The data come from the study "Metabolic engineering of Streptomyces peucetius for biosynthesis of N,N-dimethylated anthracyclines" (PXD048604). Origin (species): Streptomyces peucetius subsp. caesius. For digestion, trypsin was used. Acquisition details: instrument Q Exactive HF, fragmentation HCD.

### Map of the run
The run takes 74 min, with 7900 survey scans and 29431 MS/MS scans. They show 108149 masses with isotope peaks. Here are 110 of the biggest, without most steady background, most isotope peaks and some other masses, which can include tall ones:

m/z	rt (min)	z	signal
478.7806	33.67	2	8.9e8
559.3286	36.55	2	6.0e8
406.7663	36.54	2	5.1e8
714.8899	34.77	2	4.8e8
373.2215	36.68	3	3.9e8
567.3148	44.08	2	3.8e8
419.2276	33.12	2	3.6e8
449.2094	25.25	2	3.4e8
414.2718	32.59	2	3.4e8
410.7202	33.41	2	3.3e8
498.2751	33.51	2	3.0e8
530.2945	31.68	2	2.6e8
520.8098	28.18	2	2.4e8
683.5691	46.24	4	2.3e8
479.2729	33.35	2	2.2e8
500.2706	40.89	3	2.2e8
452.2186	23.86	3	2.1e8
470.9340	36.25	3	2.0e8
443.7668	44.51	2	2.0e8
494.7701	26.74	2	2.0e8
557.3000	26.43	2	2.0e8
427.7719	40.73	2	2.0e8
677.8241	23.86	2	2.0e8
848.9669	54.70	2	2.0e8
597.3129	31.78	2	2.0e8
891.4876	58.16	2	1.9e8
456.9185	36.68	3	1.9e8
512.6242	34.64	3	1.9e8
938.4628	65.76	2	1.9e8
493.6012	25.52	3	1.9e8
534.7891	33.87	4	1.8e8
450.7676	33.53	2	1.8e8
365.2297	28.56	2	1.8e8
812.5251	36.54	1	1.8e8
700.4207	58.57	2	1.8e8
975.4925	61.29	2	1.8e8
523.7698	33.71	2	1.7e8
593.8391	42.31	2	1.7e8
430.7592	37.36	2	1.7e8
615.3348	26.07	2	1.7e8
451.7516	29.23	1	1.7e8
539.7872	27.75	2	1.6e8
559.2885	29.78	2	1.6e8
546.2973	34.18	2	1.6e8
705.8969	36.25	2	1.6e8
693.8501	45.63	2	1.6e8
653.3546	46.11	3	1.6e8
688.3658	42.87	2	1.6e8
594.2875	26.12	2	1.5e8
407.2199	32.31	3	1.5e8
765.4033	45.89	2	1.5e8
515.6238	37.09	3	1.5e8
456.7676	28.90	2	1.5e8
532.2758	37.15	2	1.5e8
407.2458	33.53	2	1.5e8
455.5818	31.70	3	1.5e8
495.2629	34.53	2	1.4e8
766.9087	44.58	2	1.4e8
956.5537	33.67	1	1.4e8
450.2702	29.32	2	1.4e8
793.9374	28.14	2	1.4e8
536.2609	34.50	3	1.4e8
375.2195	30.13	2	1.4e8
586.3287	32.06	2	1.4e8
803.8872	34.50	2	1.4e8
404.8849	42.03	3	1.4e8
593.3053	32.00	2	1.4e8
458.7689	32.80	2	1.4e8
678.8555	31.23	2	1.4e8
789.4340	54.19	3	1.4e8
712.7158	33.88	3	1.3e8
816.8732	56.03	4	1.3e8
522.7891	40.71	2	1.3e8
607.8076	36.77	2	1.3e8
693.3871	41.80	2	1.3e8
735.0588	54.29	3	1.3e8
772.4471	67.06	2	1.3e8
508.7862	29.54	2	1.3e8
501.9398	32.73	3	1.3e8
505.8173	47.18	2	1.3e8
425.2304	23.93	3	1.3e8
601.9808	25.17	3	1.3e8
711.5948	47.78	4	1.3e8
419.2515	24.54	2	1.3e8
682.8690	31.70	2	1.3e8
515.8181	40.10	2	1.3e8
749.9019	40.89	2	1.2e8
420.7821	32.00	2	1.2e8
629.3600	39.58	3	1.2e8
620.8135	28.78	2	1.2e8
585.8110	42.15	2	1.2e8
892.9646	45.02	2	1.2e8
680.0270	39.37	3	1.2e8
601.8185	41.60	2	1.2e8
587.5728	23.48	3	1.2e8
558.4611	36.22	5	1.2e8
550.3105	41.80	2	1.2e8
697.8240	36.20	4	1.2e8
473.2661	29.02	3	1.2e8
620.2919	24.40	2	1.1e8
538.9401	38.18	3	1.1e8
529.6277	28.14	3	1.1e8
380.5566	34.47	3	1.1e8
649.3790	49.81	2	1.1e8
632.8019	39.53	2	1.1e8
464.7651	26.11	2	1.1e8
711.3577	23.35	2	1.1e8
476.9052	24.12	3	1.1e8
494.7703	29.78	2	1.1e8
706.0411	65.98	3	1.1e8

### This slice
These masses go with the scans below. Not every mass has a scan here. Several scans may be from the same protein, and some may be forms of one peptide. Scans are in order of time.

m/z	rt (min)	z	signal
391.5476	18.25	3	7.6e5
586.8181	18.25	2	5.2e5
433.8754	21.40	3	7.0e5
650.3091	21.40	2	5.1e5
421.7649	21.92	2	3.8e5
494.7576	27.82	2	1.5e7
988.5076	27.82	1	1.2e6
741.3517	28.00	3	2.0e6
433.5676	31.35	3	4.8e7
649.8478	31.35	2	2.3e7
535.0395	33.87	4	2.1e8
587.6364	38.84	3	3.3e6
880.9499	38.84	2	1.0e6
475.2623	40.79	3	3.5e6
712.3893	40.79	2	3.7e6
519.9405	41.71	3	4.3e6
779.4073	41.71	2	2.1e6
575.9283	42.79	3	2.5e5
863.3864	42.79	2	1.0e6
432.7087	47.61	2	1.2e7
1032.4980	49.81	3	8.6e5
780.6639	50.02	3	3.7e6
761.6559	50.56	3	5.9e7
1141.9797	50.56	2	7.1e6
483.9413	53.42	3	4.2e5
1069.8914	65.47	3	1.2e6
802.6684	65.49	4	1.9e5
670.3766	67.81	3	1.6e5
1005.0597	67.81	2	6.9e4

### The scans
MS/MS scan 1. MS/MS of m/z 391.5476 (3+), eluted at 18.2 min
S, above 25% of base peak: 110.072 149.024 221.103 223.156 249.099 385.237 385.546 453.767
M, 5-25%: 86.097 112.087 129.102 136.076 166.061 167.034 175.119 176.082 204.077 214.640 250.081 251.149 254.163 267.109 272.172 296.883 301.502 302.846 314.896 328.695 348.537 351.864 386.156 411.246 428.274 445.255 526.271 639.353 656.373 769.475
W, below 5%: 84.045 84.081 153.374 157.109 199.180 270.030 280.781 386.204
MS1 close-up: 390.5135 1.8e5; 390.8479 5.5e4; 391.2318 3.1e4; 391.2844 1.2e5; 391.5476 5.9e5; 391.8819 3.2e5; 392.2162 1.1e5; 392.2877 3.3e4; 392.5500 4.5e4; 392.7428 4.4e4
Leading candidate: EHHILDRPR, probability 0.99
Peak assignments:
84.045 → imm. E-H2O
86.097 → imm. L/I
110.072 → imm. H
112.087 → imm. R-NH3
157.109 → y1-H2O
175.119 → y1
214.640 → y3 2+
223.156 → int. HI-CO
249.099 → b2-H2O
251.149 → int. HI
254.163 → y2-H2O
267.109 → b2
272.172 → y2
302.846 → y7 3+
328.695 → y5 2+
385.237 → y6 2+
385.546 → precursor-H2O 3+
386.156 → b3-H2O
411.246 → y3-NH3
428.274 → y3
445.255 → y7-NH3 2+
453.767 → y7 2+
526.271 → y4-NH3
639.353 → y5-NH3

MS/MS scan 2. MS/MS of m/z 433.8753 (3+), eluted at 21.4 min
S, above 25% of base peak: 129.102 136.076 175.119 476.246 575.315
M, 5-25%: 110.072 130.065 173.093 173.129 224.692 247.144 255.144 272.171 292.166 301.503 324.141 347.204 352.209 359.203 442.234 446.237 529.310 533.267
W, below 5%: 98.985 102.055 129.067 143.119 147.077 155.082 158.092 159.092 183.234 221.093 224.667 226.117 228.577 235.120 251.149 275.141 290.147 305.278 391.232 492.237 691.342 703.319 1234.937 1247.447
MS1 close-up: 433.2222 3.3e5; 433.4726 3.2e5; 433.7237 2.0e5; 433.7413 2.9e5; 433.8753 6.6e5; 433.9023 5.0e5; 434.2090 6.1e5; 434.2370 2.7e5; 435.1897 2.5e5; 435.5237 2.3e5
Leading candidate: SPHWTGTSSSPR, probability 0.98
Peak assignments:
110.072 → imm. H
158.092 → y1-NH3
159.092 → imm. W
175.119 → y1
255.144 → y2-NH3
272.171 → y2
359.203 → y3
446.237 → y4
533.267 → y5
691.342 → y7

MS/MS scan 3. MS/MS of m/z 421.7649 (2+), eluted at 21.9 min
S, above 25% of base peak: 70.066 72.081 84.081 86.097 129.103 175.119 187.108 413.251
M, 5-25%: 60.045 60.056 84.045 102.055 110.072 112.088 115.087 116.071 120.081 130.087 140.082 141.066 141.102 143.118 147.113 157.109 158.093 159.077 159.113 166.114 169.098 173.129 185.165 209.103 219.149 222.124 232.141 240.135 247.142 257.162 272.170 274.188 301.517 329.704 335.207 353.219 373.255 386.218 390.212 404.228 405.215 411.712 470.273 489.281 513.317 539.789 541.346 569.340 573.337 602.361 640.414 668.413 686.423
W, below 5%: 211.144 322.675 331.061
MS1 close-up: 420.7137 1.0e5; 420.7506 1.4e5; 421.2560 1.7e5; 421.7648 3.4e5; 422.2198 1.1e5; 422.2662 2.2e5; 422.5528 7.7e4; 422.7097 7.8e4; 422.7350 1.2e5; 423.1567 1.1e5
Leading candidate: RLAEVVR, probability 0.85; or RLDLAVR, probability 0.15
Peak assignments for the leading candidate:
72.081 → imm. V
84.045 → imm. E-H2O
86.097 → imm. L/I
102.055 → imm. E
112.088 → imm. R-NH3
157.109 → y1-H2O
158.093 → y1-NH3
175.119 → y1
257.162 → y2-NH3
274.188 → y2
373.255 → y3
413.251 → precursor-NH3 2+
470.273 → b4
541.346 → a5
569.340 → b5
573.337 → y5
640.414 → a6
668.413 → b6
686.423 → y6

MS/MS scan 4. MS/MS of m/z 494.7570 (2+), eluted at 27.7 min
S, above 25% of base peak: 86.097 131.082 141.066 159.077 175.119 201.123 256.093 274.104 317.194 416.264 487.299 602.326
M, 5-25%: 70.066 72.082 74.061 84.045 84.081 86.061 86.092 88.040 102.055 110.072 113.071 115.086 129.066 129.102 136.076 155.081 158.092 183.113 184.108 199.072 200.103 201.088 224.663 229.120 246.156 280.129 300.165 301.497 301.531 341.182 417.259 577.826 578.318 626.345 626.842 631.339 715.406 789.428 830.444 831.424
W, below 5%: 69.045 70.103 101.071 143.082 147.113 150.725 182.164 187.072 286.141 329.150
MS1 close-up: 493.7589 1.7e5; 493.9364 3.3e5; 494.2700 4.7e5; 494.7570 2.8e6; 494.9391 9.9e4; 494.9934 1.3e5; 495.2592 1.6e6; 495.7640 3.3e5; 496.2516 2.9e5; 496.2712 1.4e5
Leading candidate: GTDLDAVAAR, probability 0.99
Peak assignments:
72.082 → imm. V
74.061 → imm. T
86.097 → imm. L/I
88.040 → imm. D
115.086 → int. AA-CO
131.082 → a2
141.066 → b2-H2O
143.082 → int. AA
158.092 → y1-NH3
159.077 → b2
175.119 → y1
187.072 → int. DA
201.123 → int. DL-CO
229.120 → int. DL
246.156 → y2
256.093 → b3-H2O
274.104 → b3
286.141 → int. DAV
300.165 → y3-NH3
317.194 → y3
416.264 → y4
487.299 → y5
602.326 → y6
715.406 → y7
830.444 → y8

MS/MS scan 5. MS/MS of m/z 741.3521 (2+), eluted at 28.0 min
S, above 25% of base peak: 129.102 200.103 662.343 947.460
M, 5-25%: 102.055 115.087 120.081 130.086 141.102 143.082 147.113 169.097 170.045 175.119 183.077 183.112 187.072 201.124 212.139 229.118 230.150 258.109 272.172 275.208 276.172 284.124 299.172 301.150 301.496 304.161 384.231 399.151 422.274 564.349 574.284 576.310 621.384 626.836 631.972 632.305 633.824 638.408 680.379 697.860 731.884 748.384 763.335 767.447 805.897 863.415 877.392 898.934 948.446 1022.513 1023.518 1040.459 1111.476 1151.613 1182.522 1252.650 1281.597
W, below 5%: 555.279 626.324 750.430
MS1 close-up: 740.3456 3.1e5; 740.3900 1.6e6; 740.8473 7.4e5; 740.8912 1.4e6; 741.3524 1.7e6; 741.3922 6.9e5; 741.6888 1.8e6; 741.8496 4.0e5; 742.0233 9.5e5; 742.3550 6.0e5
Leading candidate: AQVAAYNAC(+57.02)VEER isolated at M+1, probability 0.99
Peak assignments:
102.055 → imm. E
175.119 → y1
183.077 → b2-NH3
200.103 → b2
299.172 → b3
304.161 → y2
632.305 → y11-H2O 2+
763.335 → y6
877.392 → y7
1040.459 → y8
1111.476 → y9
1182.522 → y10
1281.597 → y11

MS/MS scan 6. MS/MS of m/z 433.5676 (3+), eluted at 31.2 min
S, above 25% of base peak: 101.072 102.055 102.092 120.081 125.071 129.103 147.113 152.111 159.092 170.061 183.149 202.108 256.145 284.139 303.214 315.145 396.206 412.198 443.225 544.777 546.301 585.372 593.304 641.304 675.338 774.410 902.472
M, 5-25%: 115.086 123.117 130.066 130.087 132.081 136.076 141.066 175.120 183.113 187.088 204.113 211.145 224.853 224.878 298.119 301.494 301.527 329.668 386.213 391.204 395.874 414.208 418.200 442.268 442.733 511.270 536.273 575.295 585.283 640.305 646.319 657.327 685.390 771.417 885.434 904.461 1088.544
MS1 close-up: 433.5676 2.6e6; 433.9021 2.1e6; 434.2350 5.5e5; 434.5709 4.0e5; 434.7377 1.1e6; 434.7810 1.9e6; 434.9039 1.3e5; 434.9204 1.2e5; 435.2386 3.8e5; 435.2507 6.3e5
Leading candidate: IPWQVEQDRK, probability 0.99
Peak assignments:
101.072 → imm. Q
102.055 → imm. E
129.103 → y1-H2O
130.087 → y1-NH3
147.113 → y1
152.111 → y2 2+
159.092 → imm. W
183.149 → a2
211.145 → b2
301.494 → y7 3+
303.214 → y2
395.874 → y9 3+
412.198 → int. PWQ
442.733 → y7-H2O 2+
443.225 → y7-NH3 2+
511.270 → int. PWQV
544.777 → y8 2+
546.301 → y4
593.304 → y9 2+
640.305 → int. PWQVE
657.327 → y5-H2O
675.338 → y5
774.410 → y6
885.434 → y7-NH3
902.472 → y7
1088.544 → y8

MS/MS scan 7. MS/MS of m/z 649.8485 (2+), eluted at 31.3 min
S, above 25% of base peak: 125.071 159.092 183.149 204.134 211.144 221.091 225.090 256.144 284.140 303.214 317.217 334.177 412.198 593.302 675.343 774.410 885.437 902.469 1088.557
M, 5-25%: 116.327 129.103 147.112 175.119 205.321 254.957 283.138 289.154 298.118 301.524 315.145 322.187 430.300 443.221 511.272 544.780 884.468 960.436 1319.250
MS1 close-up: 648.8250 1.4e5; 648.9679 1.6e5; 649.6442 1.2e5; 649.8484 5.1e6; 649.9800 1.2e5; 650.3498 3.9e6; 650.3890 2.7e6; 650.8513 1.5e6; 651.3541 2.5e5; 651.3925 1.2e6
The same neutral mass as scan 6, at another charge and at about the same time. The peaks in common include that scan's y1, y2, y5, y6, y7, y8, y8 2+ and y9 2+.
Leading candidate: IPWQVEQDRK, probability 0.99
Peak assignments:
129.103 → y1-H2O
147.112 → y1
159.092 → imm. W
183.149 → a2
211.144 → b2
256.144 → int. PW-CO
284.140 → int. PW
303.214 → y2
315.145 → int. WQ
412.198 → int. PWQ
443.221 → y7-NH3 2+
544.780 → y8 2+
593.302 → y9 2+
675.343 → y5
774.410 → y6
885.437 → y7-NH3
902.469 → y7
1088.557 → y8

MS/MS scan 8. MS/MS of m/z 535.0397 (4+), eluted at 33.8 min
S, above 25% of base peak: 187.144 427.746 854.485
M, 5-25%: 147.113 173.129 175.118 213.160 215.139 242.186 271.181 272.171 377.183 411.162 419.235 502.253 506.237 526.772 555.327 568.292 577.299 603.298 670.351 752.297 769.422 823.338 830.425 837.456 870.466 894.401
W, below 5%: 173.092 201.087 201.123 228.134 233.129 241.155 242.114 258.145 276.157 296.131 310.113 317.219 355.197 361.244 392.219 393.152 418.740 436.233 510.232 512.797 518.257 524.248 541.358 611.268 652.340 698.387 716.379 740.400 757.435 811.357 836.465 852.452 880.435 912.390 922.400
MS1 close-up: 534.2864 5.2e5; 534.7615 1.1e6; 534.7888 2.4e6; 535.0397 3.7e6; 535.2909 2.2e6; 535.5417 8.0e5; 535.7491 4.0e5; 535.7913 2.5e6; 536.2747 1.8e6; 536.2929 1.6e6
Leading candidate: none found

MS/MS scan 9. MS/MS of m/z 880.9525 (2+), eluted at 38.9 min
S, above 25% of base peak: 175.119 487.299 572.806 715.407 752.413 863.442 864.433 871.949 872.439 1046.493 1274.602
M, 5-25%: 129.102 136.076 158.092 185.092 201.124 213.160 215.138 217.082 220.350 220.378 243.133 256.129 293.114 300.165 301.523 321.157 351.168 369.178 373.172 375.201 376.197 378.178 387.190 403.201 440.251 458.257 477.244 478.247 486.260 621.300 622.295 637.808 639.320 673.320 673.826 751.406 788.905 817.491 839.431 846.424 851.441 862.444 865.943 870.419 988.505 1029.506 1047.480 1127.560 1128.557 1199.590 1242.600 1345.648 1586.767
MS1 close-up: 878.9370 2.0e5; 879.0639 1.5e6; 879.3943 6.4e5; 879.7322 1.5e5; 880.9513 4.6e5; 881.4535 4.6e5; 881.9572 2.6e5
Relative to scan 4, the neutral mass is about 772.39 Da heavier. The peaks in common include scan 4's y1, y5 and y7. Moved by the same mass: that scan's b3 to 1046.493 (b10 here).
Leading candidate: SPAFVDRGTDLDAVAAR, probability 0.99
Peak assignments:
158.092 → y1-NH3
175.119 → y1
185.092 → b2
217.082 → int. TD
256.129 → b3
300.165 → y3-NH3
375.201 → a4
387.190 → int. GTDL
403.201 → b4
487.299 → y5
572.806 → y11 2+
637.808 → b12 2+
673.320 → b13 2+
673.826 → b13 2+ 13C
715.407 → y7
788.905 → y15 2+
871.949 → precursor-H2O 2+
872.439 → precursor-NH3 2+
988.505 → y10
1046.493 → b10
1242.600 → y12-NH3
1274.602 → b12
1345.648 → b13
1586.767 → b16

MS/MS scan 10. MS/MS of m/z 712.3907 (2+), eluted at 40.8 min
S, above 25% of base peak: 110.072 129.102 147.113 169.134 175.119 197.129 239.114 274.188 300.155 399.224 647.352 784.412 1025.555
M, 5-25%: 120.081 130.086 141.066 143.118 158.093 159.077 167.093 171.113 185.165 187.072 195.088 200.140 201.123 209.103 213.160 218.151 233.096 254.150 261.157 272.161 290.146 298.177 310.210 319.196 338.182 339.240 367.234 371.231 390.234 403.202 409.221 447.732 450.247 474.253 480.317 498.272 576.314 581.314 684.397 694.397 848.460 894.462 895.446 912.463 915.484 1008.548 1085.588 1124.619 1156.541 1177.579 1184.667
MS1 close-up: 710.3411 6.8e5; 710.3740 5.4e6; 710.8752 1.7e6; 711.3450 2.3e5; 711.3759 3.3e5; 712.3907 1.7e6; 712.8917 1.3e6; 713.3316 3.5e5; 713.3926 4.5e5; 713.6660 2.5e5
Leading candidate: ADLVIQHAWATAK, probability 0.99
Peak assignments:
110.072 → imm. H
129.102 → y1-H2O
130.086 → y1-NH3
147.113 → y1
159.077 → a2
185.165 → int. LV-CO
187.072 → b2
200.140 → y2-H2O
201.123 → y2-NH3
209.103 → int. HA
213.160 → int. LV
218.151 → y2
272.161 → a3
300.155 → b3
319.196 → y3
371.231 → a4
390.234 → y4
399.224 → b4
447.732 → y8-H2O 2+
450.247 → int. IQHA
576.314 → y5
647.352 → y6
784.412 → y7
848.460 → b8
894.462 → y8-H2O
895.446 → y8-NH3
912.463 → y8
1025.555 → y9
1124.619 → y10

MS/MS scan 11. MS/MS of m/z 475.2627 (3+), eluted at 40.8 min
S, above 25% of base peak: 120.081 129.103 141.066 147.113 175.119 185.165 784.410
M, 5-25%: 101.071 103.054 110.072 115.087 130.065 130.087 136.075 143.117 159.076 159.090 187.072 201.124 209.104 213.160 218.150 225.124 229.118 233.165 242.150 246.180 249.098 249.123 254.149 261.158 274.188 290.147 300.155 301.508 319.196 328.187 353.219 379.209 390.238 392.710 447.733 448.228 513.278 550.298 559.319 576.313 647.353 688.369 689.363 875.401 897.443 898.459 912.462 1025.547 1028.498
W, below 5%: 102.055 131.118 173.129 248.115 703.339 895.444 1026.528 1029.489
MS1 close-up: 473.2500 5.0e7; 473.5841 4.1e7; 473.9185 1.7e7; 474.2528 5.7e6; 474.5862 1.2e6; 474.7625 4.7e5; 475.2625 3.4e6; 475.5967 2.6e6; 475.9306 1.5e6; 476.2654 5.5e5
The same neutral mass as scan 10, in a different charge state and at about the same time. Shared peaks include that scan's y2, y3, y4, y5, y6, y7, y8 and y9.
Leading candidate: ADLVIQHAWATAK, probability 0.99
Peak assignments:
101.071 → imm. Q
110.072 → imm. H
129.103 → y1-H2O
130.087 → y1-NH3
147.113 → y1
159.076 → a2
159.090 → imm. W
187.072 → b2
201.124 → y2-NH3
218.150 → y2
300.155 → b3
319.196 → y3
328.187 → int. DLV
379.209 → int. IQH
390.238 → y4
392.710 → y7 2+
447.733 → y8-H2O 2+
448.228 → y8-NH3 2+
513.278 → y9 2+
576.313 → y5
647.353 → y6
784.410 → y7
895.444 → y8-NH3
912.462 → y8
1025.547 → y9

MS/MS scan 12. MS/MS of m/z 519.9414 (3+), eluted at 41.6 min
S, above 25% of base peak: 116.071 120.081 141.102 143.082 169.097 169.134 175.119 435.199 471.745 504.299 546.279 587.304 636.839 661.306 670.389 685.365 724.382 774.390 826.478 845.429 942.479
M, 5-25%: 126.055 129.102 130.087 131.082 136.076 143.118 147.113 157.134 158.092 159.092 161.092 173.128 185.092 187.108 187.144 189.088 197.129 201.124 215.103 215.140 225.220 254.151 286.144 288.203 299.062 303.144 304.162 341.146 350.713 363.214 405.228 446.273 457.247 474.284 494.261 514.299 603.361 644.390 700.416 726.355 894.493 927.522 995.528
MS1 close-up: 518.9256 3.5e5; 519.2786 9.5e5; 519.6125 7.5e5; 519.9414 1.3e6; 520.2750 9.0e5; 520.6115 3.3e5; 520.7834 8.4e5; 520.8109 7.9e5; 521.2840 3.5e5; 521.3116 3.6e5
Leading candidate: STPVEREDGLWLR, probability 0.99
Peak assignments:
158.092 → y1-NH3
159.092 → imm. W
161.092 → a2
175.119 → y1
189.088 → b2
286.144 → b3
288.203 → y2
457.247 → y11 3+
474.284 → y3
587.304 → y9 2+
636.839 → y10 2+
644.390 → y5
685.365 → y11 2+

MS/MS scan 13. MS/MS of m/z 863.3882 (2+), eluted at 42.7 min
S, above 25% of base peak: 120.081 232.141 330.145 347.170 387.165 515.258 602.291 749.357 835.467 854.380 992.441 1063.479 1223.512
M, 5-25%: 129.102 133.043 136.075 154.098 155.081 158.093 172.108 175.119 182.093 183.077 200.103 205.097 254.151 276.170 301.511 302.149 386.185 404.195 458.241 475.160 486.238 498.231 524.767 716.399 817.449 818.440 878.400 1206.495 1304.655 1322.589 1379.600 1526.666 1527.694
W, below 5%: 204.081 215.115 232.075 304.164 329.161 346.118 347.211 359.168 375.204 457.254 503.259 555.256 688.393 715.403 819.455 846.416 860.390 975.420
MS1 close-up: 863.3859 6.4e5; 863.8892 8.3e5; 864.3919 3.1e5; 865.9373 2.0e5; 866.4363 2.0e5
Leading candidate: QAFGVC(+57.02)ANEFSPADGR, probability 0.99
Peak assignments:
120.081 → imm. F
133.043 → imm. C(cam)
158.093 → y1-NH3
172.108 → a2
175.119 → y1
182.093 → b2-H2O
183.077 → b2-NH3
200.103 → b2
204.081 → int. C(+57.02)A-CO
205.097 → int. FG
215.115 → y2-NH3
232.075 → int. C(+57.02)A
232.141 → y2
304.164 → int. FGV
329.161 → b3-H2O
330.145 → b3-NH3
346.118 → int. C(+57.02)AN
347.170 → b3
375.204 → int. AFGV
386.185 → b4-H2O
387.165 → b4-NH3
404.195 → b4
475.160 → int. C(+57.02)ANE
486.238 → b5-NH3
498.231 → y5-NH3
503.259 → b5
515.258 → y5
602.291 → y6
749.357 → y7
854.380 → precursor-H2O 2+
860.390 → y8-H2O
878.400 → y8
975.420 → y9-NH3
992.441 → y9
1063.479 → y10
1206.495 → y11-NH3
1223.512 → y11
1322.589 → y12
1379.600 → b13
1526.666 → y14

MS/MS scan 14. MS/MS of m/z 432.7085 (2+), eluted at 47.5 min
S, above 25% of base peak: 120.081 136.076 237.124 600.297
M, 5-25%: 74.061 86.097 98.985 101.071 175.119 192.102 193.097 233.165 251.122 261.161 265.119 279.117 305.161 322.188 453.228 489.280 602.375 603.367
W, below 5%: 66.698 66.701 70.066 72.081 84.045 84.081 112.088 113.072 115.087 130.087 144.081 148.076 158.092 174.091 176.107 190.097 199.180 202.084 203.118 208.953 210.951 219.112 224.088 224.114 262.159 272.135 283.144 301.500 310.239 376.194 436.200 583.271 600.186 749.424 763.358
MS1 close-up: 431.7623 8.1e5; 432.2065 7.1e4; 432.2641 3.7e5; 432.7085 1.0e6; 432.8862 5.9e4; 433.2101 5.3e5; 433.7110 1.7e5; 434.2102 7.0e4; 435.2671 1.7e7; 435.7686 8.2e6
Leading candidate: no confident match

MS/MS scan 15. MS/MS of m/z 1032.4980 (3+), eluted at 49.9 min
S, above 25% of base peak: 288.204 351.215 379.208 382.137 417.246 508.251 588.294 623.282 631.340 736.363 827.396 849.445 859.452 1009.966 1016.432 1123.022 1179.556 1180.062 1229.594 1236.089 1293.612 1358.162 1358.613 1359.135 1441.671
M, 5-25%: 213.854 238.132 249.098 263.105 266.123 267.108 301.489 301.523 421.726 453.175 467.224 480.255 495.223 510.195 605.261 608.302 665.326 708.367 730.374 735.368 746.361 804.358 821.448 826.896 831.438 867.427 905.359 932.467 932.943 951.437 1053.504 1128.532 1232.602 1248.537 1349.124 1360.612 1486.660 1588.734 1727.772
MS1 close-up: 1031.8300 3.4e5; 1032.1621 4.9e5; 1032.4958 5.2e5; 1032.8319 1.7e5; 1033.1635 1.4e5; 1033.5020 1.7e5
Leading candidate: LGAHEDILPEERYEPDTGPDLDVDELR isolated at M+2, probability 0.99
Peak assignments:
249.098 → int. HE-H2O
266.123 → int. GAH
267.108 → int. HE
288.204 → y2
351.215 → a4
379.208 → b4
382.137 → int. HED
417.246 → y3
453.175 → int. AHED
480.255 → a5
495.223 → int. HEDI
508.251 → b5
605.261 → b6-H2O
623.282 → b6
631.340 → y5
708.367 → a7
736.363 → b7
746.361 → y6
821.448 → a8
826.896 → b14 2+
827.396 → b14 2+ 13C
831.438 → b8-H2O
849.445 → b8
859.452 → y7
932.943 → b16 2+
951.437 → y24 3+
1009.966 → y17 2+
1053.504 → y9-H2O
1123.022 → y19 2+
1179.556 → y20 2+
1180.062 → y20 2+ 13C
1229.594 → y11
1236.089 → y21 2+
1293.612 → y22 2+
1349.124 → y23-H2O 2+
1441.671 → y13

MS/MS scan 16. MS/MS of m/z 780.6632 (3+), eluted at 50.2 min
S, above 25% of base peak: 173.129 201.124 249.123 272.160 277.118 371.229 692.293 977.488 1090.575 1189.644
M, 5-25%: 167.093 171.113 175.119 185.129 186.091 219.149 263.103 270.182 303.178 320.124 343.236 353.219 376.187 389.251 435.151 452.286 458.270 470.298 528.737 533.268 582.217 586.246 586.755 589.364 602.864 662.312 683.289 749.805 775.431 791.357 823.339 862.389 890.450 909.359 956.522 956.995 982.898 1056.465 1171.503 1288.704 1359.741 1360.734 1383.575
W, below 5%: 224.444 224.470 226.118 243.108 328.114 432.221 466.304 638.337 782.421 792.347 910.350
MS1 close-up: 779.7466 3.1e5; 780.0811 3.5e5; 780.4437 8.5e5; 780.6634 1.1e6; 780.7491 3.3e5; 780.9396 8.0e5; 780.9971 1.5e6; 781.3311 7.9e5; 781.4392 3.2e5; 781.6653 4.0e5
Leading candidate: FEVFGDFDPDDH(+57.02)AEETEQR, probability 0.90
Peak assignments:
175.119 → y1
249.123 → a2
263.103 → int. DF
277.118 → b2
303.178 → y2
320.124 → int. FGD
328.114 → int. DPD
376.187 → b3
432.221 → y3
435.151 → int. GDFD
528.737 → y8 2+
533.268 → y4
586.246 → y9 2+
662.312 → y5
683.289 → y11-H2O 2+
692.293 → y11 2+
749.805 → y12 2+
791.357 → y6
823.339 → y13 2+
862.389 → y7
909.359 → y15 2+
982.898 → y16 2+
1056.465 → y8
1171.503 → y9
1383.575 → y11

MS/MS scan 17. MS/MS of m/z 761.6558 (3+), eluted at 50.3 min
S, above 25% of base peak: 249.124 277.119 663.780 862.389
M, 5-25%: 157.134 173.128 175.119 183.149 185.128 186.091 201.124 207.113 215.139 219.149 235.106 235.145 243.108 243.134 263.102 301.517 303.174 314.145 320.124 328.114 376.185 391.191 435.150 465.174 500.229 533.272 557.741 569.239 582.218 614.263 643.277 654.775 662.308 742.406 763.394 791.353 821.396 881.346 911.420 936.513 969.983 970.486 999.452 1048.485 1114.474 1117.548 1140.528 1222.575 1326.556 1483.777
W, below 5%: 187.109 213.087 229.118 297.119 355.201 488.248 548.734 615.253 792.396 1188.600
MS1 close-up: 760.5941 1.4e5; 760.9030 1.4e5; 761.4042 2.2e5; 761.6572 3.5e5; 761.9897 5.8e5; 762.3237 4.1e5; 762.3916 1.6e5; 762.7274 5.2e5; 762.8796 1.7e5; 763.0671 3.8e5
Against scan 16, this peptide measures about 57.02 Da lighter. The peaks in common include that scan's b2, b3, y1, y2, y4, y5, y6 and y7. Moved by the same mass, divided by the ion's charge: scan 16's y8 to 999.452, y8 2+ to 500.229, y9 to 1114.474, y9 2+ to 557.741, y11 to 1326.556.
Leading candidate: FEVFGDFDPDDHAEETEQR, probability 0.99
Peak assignments:
175.119 → y1
201.124 → int. EV-CO
213.087 → int. DP
229.118 → int. EV
235.106 → int. DF-CO
249.124 → a2
263.102 → int. DF
277.119 → b2
303.174 → y2
320.124 → int. FGD
328.114 → int. DPD
376.185 → b3
435.150 → int. GDFD
465.174 → int. PDDH
500.229 → y8 2+
533.272 → y4
548.734 → y9-H2O 2+
557.741 → y9 2+
615.253 → y10 2+
654.775 → y11-H2O 2+
662.308 → y5
663.780 → y11 2+
791.353 → y6
862.389 → y7
999.452 → y8
1114.474 → y9
1326.556 → y11

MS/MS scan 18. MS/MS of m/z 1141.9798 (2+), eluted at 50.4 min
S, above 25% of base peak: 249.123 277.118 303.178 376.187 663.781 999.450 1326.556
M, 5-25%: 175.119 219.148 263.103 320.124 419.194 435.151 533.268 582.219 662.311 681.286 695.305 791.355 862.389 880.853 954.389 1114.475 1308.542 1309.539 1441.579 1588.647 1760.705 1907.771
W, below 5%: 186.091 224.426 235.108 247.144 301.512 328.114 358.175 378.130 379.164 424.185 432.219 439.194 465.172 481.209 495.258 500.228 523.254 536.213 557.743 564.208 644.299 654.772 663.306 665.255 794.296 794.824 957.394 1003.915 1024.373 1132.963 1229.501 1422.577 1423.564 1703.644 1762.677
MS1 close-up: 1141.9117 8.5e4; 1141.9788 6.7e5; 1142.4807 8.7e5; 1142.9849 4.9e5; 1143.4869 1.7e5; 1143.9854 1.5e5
The same neutral mass as scan 17, at another charge and at about the same time. Shared peaks include that scan's y5, y6, y7, y8, y9, y9 2+, y11 and y11 2+.
Leading candidate: FEVFGDFDPDDHAEETEQR, probability 0.99
Peak assignments:
175.119 → y1
219.148 → int. VF-CO
235.108 → int. DF-CO
247.144 → int. VF
249.123 → a2
263.103 → int. DF
277.118 → b2
303.178 → y2
320.124 → int. FGD
328.114 → int. DPD
358.175 → b3-H2O
376.187 → b3
378.130 → int. DFD
419.194 → int. VFGD
432.219 → y3
435.151 → int. GDFD
465.172 → int. PDDH
495.258 → a4
523.254 → b4
533.268 → y4
536.213 → int. PDDHA
557.743 → y9 2+
644.299 → y5-H2O
654.772 → y11-H2O 2+
662.311 → y5
663.781 → y11 2+
665.255 → int. PDDHAE
695.305 → b6
791.355 → y6
794.824 → y13 2+
862.389 → y7
880.853 → y15 2+
954.389 → y16 2+
957.394 → b8
999.450 → y8
1003.915 → y17 2+
1114.475 → y9
1132.963 → precursor-H2O 2+
1229.501 → y10
1308.542 → y11-H2O
1309.539 → y11-NH3
1326.556 → y11
1423.564 → y12-H2O
1441.579 → y12
1588.647 → y13
1760.705 → y15
1907.771 → y16

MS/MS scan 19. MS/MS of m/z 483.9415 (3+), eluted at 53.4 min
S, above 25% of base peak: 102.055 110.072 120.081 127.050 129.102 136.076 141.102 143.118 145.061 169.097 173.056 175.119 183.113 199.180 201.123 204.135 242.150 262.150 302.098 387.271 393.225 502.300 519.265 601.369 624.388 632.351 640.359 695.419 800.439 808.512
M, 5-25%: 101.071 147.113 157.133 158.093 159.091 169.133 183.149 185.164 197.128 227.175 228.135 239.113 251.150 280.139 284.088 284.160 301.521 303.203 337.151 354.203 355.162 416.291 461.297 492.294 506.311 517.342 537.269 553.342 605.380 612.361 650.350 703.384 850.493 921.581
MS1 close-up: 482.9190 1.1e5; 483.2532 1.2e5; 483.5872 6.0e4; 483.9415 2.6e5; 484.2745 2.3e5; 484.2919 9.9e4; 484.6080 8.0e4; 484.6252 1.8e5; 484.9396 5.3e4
Leading candidate: GDEVGALLAAHLVGK, probability 0.99
Peak assignments:
102.055 → imm. E
110.072 → imm. H
129.102 → y1-H2O
145.061 → a2
147.113 → y1
173.056 → b2
204.135 → y2
228.135 → int. VGA
242.150 → int. GAL
280.139 → int. AAH
284.088 → b3-H2O
302.098 → b3
303.203 → y3
393.225 → int. LAAH
416.291 → y4
461.297 → y9 2+
553.342 → y5
624.388 → y6
695.419 → y7
808.512 → y8
921.581 → y9
Apparently also in the isolation window: WTRPVPLVDVLR (3+), giving y1 175.119, y3 387.271, y4 502.300, y5 601.369, b5 640.359, b7 850.493

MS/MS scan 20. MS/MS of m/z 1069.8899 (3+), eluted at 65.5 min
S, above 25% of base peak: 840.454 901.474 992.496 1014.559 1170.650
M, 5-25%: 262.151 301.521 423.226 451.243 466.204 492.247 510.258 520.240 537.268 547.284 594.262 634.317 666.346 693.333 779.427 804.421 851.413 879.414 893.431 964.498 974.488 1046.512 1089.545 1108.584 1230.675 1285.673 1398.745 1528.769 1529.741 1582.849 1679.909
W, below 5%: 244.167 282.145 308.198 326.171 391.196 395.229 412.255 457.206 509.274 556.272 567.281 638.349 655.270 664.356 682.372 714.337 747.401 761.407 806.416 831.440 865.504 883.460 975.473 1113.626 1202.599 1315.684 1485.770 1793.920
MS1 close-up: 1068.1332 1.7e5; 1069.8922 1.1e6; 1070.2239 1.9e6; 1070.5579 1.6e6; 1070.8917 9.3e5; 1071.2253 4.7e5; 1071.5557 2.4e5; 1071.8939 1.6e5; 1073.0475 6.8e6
Leading candidate: GAEAHQVWLPPLDNPPSLDGVLPGLSGVESR, probability 0.99
Peak assignments:
262.151 → y2
282.145 → int. PPS
308.198 → int. LPP
326.171 → int. PLD
391.196 → y3
395.229 → int. PPSL
423.226 → int. PPLD
451.243 → y9 2+
466.204 → b5
510.258 → int. PPSLD
537.268 → int. PPLDN
547.284 → y5
567.281 → int. PPSLDG
594.262 → b6
634.317 → y6
693.333 → b7
747.401 → y7
804.421 → y8
831.440 → y17-H2O 2+
840.454 → y17 2+
851.413 → a8
879.414 → b8
883.460 → y9-H2O
901.474 → y9
964.498 → a9
974.488 → b9-H2O
975.473 → b9-NH3
992.496 → b9
1014.559 → y10
1089.545 → b10
1108.584 → y22 2+
1113.626 → y11
1170.650 → y12
1285.673 → y13
1398.745 → y14
1528.769 → b14
1582.849 → y16
1679.909 → y17
1793.920 → y18

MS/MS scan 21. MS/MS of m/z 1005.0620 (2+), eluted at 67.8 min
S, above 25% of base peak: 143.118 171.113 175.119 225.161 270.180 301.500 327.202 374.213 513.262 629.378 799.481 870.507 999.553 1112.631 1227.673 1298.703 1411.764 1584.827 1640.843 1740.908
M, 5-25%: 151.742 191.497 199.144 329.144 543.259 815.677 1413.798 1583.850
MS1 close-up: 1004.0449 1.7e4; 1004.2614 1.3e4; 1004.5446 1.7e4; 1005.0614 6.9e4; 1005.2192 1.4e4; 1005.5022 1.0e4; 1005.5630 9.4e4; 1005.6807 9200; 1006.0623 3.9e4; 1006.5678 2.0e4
Leading candidate: AVVVGGDLADLEAGLAALAAGR, probability 0.99
Peak assignments:
143.118 → a2
171.113 → b2
175.119 → y1
199.144 → int. VV
270.180 → b3
327.202 → int. AALA
329.144 → int. VGGD
374.213 → y4
629.378 → y7
799.481 → y9
870.507 → y10
999.553 → y11
1112.631 → y12
1227.673 → y13
1298.703 → y14
1411.764 → y15
1583.850 → y17
1640.843 → y18

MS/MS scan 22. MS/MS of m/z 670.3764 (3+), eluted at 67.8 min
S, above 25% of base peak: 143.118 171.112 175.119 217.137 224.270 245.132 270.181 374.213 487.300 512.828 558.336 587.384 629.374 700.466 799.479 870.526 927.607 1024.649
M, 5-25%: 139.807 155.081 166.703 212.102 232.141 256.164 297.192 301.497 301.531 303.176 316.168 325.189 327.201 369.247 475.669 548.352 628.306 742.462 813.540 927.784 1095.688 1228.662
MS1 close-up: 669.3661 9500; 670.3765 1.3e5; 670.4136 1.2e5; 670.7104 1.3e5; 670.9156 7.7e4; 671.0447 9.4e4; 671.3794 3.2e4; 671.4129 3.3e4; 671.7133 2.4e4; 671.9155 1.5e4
The same neutral mass as scan 21, at another charge and at about the same time. Shared peaks include that scan's b2, b3, y1, y4, y7, y9 and y10.
Leading candidate: AVVVGGDLADLEAGLAALAAGR, probability 0.99
Peak assignments:
143.118 → a2
171.112 → b2
175.119 → y1
232.141 → y2
256.164 → int. VVG
270.181 → b3
303.176 → y3
327.201 → int. AALA
369.247 → b4
374.213 → y4
487.300 → y5
558.336 → y6
629.374 → y7
742.462 → y8
799.479 → y9
870.526 → y10
Apparently also in the isolation window: MLAPGGLLSLLVR (2+), giving b2 245.132, b3 316.168, y5 587.384, y10 1024.649, y11 1095.688

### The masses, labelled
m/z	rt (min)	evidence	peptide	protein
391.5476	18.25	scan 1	EHHILDRPR	Cytochrome bc1 complex cytochrome b subunit (A0ABY6I3Y0)
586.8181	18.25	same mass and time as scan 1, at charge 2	EHHILDRPR	Cytochrome bc1 complex cytochrome b subunit (A0ABY6I3Y0)
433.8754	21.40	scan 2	SPHWTGTSSSPR	-
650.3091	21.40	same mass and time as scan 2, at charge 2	SPHWTGTSSSPR	-
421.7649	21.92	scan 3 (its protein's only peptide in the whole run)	RLAEVVR	Lrp/AsnC family transcriptional regulator (A0ABY6II24) (rests on one peptide)
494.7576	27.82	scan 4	GTDLDAVAAR	-
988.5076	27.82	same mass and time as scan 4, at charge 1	GTDLDAVAAR	-
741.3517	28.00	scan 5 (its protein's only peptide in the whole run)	AQVAAYNAC(+57.02)VEER isolated at M+1	Uncharacterized protein (A0ABY6I3H1) (rests on one peptide)
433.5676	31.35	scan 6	IPWQVEQDRK	-
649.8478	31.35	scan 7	IPWQVEQDRK	-
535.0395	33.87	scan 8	not assigned	-
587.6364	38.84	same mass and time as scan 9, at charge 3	SPAFVDRGTDLDAVAAR	-
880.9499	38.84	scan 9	SPAFVDRGTDLDAVAAR	-
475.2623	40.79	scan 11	ADLVIQHAWATAK	-
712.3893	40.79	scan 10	ADLVIQHAWATAK	-
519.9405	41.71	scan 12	STPVEREDGLWLR	-
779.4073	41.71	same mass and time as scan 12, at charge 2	STPVEREDGLWLR	-
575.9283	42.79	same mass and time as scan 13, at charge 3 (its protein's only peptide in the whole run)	QAFGVC(+57.02)ANEFSPADGR	DUF3027 domain-containing protein (A0ABY6I785) (rests on one peptide)
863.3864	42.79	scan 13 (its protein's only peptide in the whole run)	QAFGVC(+57.02)ANEFSPADGR	DUF3027 domain-containing protein (A0ABY6I785) (rests on one peptide)
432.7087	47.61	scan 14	not assigned	-
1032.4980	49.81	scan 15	LGAHEDILPEERYEPDTGPDLDVDELR isolated at M+2	-
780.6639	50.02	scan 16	FEVFGDFDPDDH(+57.02)AEETEQR	-
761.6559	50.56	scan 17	FEVFGDFDPDDHAEETEQR	-
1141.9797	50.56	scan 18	FEVFGDFDPDDHAEETEQR	-
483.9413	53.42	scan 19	GDEVGALLAAHLVGK	-
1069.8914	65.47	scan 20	GAEAHQVWLPPLDNPPSLDGVLPGLSGVESR	-
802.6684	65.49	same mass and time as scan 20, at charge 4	GAEAHQVWLPPLDNPPSLDGVLPGLSGVESR	-
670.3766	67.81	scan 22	AVVVGGDLADLEAGLAALAAGR	-
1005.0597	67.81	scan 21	AVVVGGDLADLEAGLAALAAGR	-